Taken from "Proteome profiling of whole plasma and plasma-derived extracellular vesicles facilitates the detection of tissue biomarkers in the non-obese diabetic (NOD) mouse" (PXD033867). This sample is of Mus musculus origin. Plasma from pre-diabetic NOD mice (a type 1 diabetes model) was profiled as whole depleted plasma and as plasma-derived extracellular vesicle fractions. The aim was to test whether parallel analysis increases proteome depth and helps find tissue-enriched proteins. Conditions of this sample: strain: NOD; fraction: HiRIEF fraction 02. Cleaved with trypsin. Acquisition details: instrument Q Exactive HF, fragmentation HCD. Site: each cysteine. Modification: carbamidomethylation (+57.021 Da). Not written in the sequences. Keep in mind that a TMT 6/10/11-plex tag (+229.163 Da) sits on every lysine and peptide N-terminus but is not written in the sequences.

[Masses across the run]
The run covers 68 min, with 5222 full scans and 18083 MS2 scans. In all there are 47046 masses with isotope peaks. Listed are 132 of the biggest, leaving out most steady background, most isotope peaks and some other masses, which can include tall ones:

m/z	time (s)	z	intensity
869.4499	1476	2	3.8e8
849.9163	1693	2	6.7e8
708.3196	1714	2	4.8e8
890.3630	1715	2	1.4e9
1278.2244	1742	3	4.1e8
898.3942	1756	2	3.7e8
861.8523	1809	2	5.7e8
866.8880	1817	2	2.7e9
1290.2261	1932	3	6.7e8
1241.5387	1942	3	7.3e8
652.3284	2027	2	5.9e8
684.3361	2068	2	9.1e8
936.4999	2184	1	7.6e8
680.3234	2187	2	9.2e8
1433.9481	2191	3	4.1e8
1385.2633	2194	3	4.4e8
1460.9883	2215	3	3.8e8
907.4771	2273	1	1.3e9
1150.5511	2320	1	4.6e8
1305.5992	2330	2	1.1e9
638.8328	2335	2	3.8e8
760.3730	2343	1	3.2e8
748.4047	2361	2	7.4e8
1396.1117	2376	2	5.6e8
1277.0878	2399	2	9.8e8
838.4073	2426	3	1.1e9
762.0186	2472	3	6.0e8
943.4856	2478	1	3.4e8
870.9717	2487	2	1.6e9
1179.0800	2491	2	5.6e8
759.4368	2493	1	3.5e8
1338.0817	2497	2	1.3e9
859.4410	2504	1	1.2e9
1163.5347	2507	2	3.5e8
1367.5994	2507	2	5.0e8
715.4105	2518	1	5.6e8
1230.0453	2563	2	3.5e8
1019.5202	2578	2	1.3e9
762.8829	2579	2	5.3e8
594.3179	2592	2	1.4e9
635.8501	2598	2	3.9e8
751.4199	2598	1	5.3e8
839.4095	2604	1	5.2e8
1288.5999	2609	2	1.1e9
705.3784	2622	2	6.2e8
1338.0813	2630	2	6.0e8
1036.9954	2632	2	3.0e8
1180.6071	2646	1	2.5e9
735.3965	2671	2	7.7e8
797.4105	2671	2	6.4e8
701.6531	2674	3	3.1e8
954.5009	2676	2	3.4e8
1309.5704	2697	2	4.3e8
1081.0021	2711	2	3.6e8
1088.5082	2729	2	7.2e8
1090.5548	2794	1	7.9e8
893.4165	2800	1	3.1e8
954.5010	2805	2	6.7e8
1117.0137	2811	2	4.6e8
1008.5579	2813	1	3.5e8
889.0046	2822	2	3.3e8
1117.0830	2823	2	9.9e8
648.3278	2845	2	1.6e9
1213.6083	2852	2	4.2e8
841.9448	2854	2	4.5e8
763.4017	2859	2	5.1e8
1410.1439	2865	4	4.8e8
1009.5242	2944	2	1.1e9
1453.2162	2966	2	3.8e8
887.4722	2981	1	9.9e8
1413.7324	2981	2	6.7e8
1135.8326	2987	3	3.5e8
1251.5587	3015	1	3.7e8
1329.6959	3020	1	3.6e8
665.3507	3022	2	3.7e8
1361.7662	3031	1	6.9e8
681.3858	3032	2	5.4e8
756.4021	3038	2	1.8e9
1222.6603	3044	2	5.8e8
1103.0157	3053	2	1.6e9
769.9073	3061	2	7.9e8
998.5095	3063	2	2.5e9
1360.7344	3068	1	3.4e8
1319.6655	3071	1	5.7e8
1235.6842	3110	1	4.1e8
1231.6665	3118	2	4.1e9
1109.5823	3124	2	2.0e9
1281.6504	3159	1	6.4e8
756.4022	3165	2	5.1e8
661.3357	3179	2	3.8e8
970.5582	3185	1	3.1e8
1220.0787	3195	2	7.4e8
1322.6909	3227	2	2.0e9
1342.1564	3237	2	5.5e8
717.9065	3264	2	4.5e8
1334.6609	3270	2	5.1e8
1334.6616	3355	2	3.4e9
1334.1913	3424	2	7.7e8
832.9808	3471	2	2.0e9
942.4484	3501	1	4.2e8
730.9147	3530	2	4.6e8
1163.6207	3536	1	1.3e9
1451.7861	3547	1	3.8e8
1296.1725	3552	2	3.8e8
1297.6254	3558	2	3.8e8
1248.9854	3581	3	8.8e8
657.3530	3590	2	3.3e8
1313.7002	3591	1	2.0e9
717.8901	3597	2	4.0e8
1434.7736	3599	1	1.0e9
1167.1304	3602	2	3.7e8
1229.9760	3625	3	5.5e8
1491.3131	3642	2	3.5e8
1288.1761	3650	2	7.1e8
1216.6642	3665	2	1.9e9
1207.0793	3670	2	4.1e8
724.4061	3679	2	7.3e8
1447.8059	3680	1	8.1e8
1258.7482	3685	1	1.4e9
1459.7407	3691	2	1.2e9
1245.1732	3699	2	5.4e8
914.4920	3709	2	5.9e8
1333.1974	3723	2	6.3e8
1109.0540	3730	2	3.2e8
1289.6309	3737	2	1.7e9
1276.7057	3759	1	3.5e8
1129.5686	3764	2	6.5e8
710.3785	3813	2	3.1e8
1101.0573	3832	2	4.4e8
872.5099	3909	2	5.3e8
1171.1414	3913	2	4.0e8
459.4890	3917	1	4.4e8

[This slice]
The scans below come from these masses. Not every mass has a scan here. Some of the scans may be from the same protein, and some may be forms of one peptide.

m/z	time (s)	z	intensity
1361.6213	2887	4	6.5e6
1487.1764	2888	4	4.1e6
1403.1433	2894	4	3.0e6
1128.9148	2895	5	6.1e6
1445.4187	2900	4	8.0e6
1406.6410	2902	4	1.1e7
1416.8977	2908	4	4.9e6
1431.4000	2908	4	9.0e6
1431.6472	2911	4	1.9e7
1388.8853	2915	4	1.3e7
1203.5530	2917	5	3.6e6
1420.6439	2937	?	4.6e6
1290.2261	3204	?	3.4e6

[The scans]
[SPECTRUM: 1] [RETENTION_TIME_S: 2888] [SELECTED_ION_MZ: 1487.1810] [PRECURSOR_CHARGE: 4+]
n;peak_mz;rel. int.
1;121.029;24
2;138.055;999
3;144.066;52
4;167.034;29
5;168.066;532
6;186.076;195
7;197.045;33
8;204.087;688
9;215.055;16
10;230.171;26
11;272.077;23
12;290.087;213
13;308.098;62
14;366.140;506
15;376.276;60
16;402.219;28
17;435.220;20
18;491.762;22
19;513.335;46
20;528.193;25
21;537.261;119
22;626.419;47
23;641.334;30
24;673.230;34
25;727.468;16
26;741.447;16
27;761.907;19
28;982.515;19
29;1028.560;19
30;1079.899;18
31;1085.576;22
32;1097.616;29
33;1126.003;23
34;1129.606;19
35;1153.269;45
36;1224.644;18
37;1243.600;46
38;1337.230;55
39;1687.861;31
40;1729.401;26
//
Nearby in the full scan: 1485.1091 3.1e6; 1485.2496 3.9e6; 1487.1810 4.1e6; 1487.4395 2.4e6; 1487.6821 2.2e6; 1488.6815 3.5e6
Peptide: GDTHTQILEGLQFNLTQTSEADIHK, glycosylated (about 2691 Da of glycan, composition uncertain) (90%)
Peak assignments: 138.055 -> ox HexNAc fragment, 144.066 -> ox HexNAc fragment, 168.066 -> ox HexNAc-2H2O, 186.076 -> ox HexNAc-H2O, 204.087 -> ox HexNAc, 230.171 -> cleaved tag, 290.087 -> ox NeuGc-H2O, 308.098 -> ox NeuGc, 366.140 -> ox HexHexNAc, 376.276 -> y_1, 402.219 -> b_2, 435.220 -> b_6^2, 491.762 -> b_7^2, 513.335 -> y_2, 528.193 -> ox Hex2HexNAc, 626.419 -> y_3, 641.334 -> b_10^2, 741.447 -> y_4, 761.907 -> b_12^2, 982.515 -> b_7, 1028.560 -> y_7, 1085.576 -> Y0^3, 1129.606 -> y_8, 1153.269 -> Y1^3, 1224.644 -> b_9, 1729.401 -> Y1^2

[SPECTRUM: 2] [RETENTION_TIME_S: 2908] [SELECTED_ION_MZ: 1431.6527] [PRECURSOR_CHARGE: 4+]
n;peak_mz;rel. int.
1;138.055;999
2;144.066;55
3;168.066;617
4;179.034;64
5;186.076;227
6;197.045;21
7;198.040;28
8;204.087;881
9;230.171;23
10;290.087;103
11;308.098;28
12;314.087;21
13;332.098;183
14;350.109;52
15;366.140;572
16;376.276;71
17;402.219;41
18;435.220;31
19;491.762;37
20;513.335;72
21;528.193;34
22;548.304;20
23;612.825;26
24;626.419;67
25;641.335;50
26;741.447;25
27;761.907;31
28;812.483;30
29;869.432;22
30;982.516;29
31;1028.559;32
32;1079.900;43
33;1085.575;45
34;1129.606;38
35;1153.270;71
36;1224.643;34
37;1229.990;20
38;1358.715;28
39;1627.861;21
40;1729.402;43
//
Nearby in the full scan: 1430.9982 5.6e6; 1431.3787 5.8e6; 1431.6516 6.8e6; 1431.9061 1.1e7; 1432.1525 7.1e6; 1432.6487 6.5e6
Peptide: GDTHTQILEGLQFNLTQTSEADIHK carrying about 2467 Da of N-glycan of unsettled composition, taking the precursor as the M+2 isotope peak (90%)
Peak assignments: 138.055 -> ox HexNAc fragment, 144.066 -> ox HexNAc fragment, 168.066 -> ox HexNAc-2H2O, 186.076 -> ox HexNAc-H2O, 204.087 -> ox HexNAc, 230.171 -> cleaved tag, 366.140 -> ox HexHexNAc, 376.276 -> y_1, 402.219 -> b_2, 435.220 -> b_6^2, 491.762 -> b_7^2, 513.335 -> y_2, 528.193 -> ox Hex2HexNAc, 548.304 -> b_8^2, 612.825 -> b_9^2, 626.419 -> y_3, 641.335 -> b_10^2, 741.447 -> y_4, 761.907 -> b_12^2, 812.483 -> y_5, 869.432 -> b_6, 982.516 -> b_7, 1028.559 -> y_7, 1085.575 -> Y0^3, 1129.606 -> y_8, 1153.270 -> Y1^3, 1224.643 -> b_9, 1358.715 -> y_10, 1627.861 -> Y0^2, 1729.402 -> Y1^2

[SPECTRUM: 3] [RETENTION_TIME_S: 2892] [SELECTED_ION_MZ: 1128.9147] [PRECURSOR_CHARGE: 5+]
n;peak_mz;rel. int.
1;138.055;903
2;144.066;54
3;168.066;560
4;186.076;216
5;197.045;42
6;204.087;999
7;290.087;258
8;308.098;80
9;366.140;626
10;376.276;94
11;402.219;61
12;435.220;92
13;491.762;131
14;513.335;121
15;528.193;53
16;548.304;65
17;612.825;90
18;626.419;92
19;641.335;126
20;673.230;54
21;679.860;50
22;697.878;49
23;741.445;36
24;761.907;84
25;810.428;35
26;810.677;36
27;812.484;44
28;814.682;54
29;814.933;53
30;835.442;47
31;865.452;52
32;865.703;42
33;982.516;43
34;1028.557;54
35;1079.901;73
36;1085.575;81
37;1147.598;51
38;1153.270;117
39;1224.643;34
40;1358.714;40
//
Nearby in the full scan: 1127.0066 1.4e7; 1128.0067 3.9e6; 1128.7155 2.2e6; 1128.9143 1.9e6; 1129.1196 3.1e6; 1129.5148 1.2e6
Peptide: GDTHTQILEGLQFNLTQTSEADIHK with an N-glycan of about 2385 Da, composition not settled, taking the precursor as the M+1 isotope peak (90%)
Peak assignments: 138.055 -> ox HexNAc fragment, 144.066 -> ox HexNAc fragment, 168.066 -> ox HexNAc-2H2O, 186.076 -> ox HexNAc-H2O, 204.087 -> ox HexNAc, 366.140 -> ox HexHexNAc, 376.276 -> y_1, 402.219 -> b_2, 435.220 -> b_6^2, 491.762 -> b_7^2, 513.335 -> y_2, 528.193 -> ox Hex2HexNAc, 548.304 -> b_8^2, 612.825 -> b_9^2, 626.419 -> y_3, 641.335 -> b_10^2, 679.860 -> y_10^2, 697.878 -> b_11^2, 741.445 -> y_4, 761.907 -> b_12^2, 812.484 -> y_5, 835.442 -> b_13^2, 982.516 -> b_7, 1028.557 -> y_7, 1085.575 -> Y0^3, 1153.270 -> Y1^3, 1224.643 -> b_9, 1358.714 -> y_10

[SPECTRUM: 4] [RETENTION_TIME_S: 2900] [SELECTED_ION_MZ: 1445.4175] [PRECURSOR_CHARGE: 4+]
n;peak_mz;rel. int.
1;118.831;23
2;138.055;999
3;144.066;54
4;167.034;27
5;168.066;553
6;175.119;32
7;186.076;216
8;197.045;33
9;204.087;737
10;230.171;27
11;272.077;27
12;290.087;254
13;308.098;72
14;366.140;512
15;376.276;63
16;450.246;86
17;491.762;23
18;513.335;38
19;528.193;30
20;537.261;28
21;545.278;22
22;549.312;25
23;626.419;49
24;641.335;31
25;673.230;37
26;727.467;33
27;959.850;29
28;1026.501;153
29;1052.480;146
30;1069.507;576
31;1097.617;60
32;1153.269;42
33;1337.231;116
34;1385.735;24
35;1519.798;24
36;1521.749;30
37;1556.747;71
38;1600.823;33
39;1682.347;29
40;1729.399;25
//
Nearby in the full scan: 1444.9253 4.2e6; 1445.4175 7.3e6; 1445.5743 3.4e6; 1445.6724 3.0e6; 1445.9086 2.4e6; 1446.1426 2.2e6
Peptide: no peptide assigned

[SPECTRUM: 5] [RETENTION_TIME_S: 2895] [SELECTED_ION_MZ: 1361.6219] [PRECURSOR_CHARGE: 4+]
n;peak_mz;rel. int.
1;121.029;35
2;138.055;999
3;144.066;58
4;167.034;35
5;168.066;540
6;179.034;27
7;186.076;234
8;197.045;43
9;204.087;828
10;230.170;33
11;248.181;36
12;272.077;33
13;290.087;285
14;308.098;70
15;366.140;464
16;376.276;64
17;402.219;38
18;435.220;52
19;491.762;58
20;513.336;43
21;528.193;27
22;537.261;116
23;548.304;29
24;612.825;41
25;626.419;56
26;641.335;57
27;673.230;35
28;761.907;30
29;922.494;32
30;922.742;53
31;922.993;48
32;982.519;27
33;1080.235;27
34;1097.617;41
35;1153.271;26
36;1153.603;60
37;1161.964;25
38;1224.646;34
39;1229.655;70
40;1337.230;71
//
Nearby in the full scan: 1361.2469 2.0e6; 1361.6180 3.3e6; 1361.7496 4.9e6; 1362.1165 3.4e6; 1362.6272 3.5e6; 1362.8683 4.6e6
Peptide: no reliable match

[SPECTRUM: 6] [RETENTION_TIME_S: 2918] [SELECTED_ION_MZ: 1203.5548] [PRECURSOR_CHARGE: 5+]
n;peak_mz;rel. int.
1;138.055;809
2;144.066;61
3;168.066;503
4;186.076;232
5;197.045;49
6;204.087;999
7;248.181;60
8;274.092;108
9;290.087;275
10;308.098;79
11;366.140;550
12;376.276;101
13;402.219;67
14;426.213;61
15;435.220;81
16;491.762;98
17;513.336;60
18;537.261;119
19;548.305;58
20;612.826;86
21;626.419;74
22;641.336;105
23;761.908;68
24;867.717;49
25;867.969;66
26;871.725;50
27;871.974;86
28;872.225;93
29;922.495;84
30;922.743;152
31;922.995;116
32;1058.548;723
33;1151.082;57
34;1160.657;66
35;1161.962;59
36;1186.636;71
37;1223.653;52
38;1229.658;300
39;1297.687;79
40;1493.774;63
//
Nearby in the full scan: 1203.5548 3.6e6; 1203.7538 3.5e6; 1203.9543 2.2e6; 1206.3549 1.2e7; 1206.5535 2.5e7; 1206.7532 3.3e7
Peptide: no peptide assigned

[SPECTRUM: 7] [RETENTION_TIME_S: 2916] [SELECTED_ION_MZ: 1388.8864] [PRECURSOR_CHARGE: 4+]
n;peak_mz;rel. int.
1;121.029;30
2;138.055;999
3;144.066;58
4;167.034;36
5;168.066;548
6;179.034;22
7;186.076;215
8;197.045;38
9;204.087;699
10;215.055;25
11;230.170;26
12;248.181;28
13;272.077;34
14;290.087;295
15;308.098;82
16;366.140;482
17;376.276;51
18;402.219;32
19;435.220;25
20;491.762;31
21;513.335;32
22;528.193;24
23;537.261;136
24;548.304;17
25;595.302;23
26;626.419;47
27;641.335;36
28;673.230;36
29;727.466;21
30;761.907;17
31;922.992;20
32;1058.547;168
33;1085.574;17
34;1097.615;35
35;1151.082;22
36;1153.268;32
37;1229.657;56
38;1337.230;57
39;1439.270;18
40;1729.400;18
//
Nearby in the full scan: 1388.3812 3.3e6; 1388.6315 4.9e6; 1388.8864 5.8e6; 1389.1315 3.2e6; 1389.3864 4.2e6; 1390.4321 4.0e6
Peptide: GDTHTQILEGLQFNLTQTSEADIHK with an N-glycan of about 2296 Da, composition not settled, taking the precursor as the M+2 isotope peak (90%)
Peak assignments: 138.055 -> ox HexNAc fragment, 144.066 -> ox HexNAc fragment, 168.066 -> ox HexNAc-2H2O, 186.076 -> ox HexNAc-H2O, 204.087 -> ox HexNAc, 230.170 -> cleaved tag, 366.140 -> ox HexHexNAc, 376.276 -> y_1, 402.219 -> b_2, 435.220 -> b_6^2, 491.762 -> b_7^2, 513.335 -> y_2, 528.193 -> ox Hex2HexNAc, 548.304 -> b_8^2, 626.419 -> y_3, 641.335 -> b_10^2, 761.907 -> b_12^2, 1085.574 -> Y0^3, 1153.268 -> Y1^3, 1729.400 -> Y1^2

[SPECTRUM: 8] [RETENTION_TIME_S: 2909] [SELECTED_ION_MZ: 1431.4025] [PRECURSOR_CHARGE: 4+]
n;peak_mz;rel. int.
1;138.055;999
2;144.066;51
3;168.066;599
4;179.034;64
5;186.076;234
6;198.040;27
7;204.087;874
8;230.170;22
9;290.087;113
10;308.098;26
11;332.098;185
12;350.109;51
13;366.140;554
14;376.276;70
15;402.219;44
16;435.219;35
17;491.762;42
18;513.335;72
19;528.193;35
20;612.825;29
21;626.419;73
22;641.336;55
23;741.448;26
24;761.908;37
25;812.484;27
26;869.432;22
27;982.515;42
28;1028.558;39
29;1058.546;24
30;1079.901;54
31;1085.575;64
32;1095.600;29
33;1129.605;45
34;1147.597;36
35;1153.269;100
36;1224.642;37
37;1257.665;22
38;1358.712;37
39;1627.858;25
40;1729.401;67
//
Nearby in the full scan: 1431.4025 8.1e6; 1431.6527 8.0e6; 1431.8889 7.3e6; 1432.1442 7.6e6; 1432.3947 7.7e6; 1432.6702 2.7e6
Peptide: GDTHTQILEGLQFNLTQTSEADIHK with an N-glycan of about 2467 Da, composition not settled, taking the precursor as the M+1 isotope peak (90%)
Peak assignments: 138.055 -> ox HexNAc fragment, 144.066 -> ox HexNAc fragment, 168.066 -> ox HexNAc-2H2O, 186.076 -> ox HexNAc-H2O, 204.087 -> ox HexNAc, 230.170 -> cleaved tag, 366.140 -> ox HexHexNAc, 376.276 -> y_1, 402.219 -> b_2, 435.219 -> b_6^2, 491.762 -> b_7^2, 513.335 -> y_2, 528.193 -> ox Hex2HexNAc, 612.825 -> b_9^2, 626.419 -> y_3, 641.336 -> b_10^2, 741.448 -> y_4, 761.908 -> b_12^2, 812.484 -> y_5, 869.432 -> b_6, 982.515 -> b_7, 1028.558 -> y_7, 1085.575 -> Y0^3, 1095.600 -> b_8, 1129.605 -> y_8, 1153.269 -> Y1^3, 1224.642 -> b_9, 1257.665 -> y_9, 1358.712 -> y_10, 1627.858 -> Y0^2, 1729.401 -> Y1^2

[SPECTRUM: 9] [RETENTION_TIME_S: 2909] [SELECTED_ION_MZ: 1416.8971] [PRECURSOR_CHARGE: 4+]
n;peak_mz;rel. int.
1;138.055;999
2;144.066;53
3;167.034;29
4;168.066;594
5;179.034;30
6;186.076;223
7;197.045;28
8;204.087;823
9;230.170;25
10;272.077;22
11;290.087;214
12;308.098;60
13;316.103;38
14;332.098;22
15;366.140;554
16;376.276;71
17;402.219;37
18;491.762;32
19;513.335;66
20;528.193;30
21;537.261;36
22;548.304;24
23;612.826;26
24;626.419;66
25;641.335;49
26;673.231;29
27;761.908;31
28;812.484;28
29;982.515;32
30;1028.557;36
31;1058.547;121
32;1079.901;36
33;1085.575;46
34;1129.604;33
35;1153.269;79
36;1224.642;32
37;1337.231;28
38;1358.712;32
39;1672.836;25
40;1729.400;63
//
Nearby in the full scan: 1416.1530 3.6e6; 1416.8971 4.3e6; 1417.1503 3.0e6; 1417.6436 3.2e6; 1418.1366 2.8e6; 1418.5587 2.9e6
Peptide: GDTHTQILEGLQFNLTQTSEADIHK with an N-glycan of about 2409 Da, composition not settled, taking the precursor as the M+1 isotope peak (90%)
Peak assignments: 138.055 -> ox HexNAc fragment, 144.066 -> ox HexNAc fragment, 168.066 -> ox HexNAc-2H2O, 186.076 -> ox HexNAc-H2O, 204.087 -> ox HexNAc, 230.170 -> cleaved tag, 366.140 -> ox HexHexNAc, 376.276 -> y_1, 402.219 -> b_2, 491.762 -> b_7^2, 513.335 -> y_2, 528.193 -> ox Hex2HexNAc, 548.304 -> b_8^2, 612.826 -> b_9^2, 626.419 -> y_3, 641.335 -> b_10^2, 761.908 -> b_12^2, 812.484 -> y_5, 982.515 -> b_7, 1028.557 -> y_7, 1085.575 -> Y0^3, 1129.604 -> y_8, 1153.269 -> Y1^3, 1224.642 -> b_9, 1358.712 -> y_10, 1729.400 -> Y1^2

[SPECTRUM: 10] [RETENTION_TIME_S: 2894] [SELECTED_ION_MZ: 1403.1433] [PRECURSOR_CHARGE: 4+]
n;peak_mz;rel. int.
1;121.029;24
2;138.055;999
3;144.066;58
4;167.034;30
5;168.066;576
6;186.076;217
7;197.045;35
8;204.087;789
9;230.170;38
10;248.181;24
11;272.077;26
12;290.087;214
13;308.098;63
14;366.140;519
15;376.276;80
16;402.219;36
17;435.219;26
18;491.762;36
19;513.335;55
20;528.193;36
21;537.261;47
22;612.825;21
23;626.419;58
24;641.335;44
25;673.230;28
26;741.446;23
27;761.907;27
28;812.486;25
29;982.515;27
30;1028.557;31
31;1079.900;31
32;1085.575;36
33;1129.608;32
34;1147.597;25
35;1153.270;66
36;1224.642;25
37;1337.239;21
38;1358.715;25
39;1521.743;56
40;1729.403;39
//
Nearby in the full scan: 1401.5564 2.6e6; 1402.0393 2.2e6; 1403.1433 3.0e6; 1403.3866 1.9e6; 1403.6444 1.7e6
Peptide: GDTHTQILEGLQFNLTQTSEADIHK carrying about 2353 Da of N-glycan of unsettled composition, taking the precursor as the M+2 isotope peak (90%)
Peak assignments: 138.055 -> ox HexNAc fragment, 144.066 -> ox HexNAc fragment, 168.066 -> ox HexNAc-2H2O, 186.076 -> ox HexNAc-H2O, 204.087 -> ox HexNAc, 230.170 -> cleaved tag, 366.140 -> ox HexHexNAc, 376.276 -> y_1, 402.219 -> b_2, 435.219 -> b_6^2, 491.762 -> b_7^2, 513.335 -> y_2, 528.193 -> ox Hex2HexNAc, 612.825 -> b_9^2, 626.419 -> y_3, 641.335 -> b_10^2, 741.446 -> y_4, 761.907 -> b_12^2, 812.486 -> y_5, 982.515 -> b_7, 1028.557 -> y_7, 1085.575 -> Y0^3, 1129.608 -> y_8, 1153.270 -> Y1^3, 1224.642 -> b_9, 1358.715 -> y_10, 1729.403 -> Y1^2

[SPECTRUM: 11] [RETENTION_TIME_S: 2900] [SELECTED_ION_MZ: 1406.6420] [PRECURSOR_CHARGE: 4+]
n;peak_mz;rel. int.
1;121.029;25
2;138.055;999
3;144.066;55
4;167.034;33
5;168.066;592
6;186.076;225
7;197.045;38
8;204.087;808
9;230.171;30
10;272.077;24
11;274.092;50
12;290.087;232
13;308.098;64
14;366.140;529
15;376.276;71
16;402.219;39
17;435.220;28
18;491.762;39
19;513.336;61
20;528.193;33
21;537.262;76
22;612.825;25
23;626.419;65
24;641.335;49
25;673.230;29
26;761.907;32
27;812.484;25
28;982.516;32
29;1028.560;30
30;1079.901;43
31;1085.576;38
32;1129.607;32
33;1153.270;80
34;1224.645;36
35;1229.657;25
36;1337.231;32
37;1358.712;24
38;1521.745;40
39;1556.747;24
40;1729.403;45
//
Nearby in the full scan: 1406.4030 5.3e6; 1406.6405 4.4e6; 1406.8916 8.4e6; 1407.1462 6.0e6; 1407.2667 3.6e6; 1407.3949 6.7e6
Peptide: GDTHTQILEGLQFNLTQTSEADIHK, glycosylated (about 2368 Da of glycan, composition uncertain), taking the precursor as the M+1 isotope peak (90%)
Peak assignments: 138.055 -> ox HexNAc fragment, 144.066 -> ox HexNAc fragment, 168.066 -> ox HexNAc-2H2O, 186.076 -> ox HexNAc-H2O, 204.087 -> ox HexNAc, 230.171 -> cleaved tag, 274.092 -> ox NeuAc-H2O, 366.140 -> ox HexHexNAc, 376.276 -> y_1, 402.219 -> b_2, 435.220 -> b_6^2, 491.762 -> b_7^2, 513.336 -> y_2, 528.193 -> ox Hex2HexNAc, 612.825 -> b_9^2, 626.419 -> y_3, 641.335 -> b_10^2, 761.907 -> b_12^2, 812.484 -> y_5, 982.516 -> b_7, 1028.560 -> y_7, 1085.576 -> Y0^3, 1129.607 -> y_8, 1153.270 -> Y1^3, 1224.645 -> b_9, 1358.712 -> y_10, 1729.403 -> Y1^2

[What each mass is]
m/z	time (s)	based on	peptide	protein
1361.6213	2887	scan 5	unknown	-
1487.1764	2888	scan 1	GDTHTQILEGLQFNLTQTSEADIHK carrying about 2691 Da of N-glycan of unsettled composition	Serpina1b (or a close relative)
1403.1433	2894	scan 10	GDTHTQILEGLQFNLTQTSEADIHK with an N-glycan of about 2353 Da, composition not settled, taking the precursor as the M+2 isotope peak	Serpina1b (or a close relative)
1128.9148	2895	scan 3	GDTHTQILEGLQFNLTQTSEADIHK with an N-glycan of about 2385 Da, composition not settled, taking the precursor as the M+1 isotope peak	Serpina1b (or a close relative)
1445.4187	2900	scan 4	unknown	-
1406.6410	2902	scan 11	GDTHTQILEGLQFNLTQTSEADIHK, glycosylated (about 2368 Da of glycan, composition uncertain), taking the precursor as the M+1 isotope peak	Serpina1b (or a close relative)
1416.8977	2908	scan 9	GDTHTQILEGLQFNLTQTSEADIHK plus an N-glycan near 2409 Da; its composition is open, taking the precursor as the M+1 isotope peak	Serpina1b (or a close relative)
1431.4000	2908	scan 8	GDTHTQILEGLQFNLTQTSEADIHK with an N-glycan of about 2467 Da, composition not settled, taking the precursor as the M+1 isotope peak	Serpina1b (or a close relative)
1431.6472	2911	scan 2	GDTHTQILEGLQFNLTQTSEADIHK plus an N-glycan near 2467 Da; its composition is open, taking the precursor as the M+2 isotope peak	Serpina1b (or a close relative)
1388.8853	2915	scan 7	GDTHTQILEGLQFNLTQTSEADIHK, glycosylated (about 2296 Da of glycan, composition uncertain), taking the precursor as the M+2 isotope peak	Serpina1b (or a close relative)
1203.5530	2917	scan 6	unknown	-
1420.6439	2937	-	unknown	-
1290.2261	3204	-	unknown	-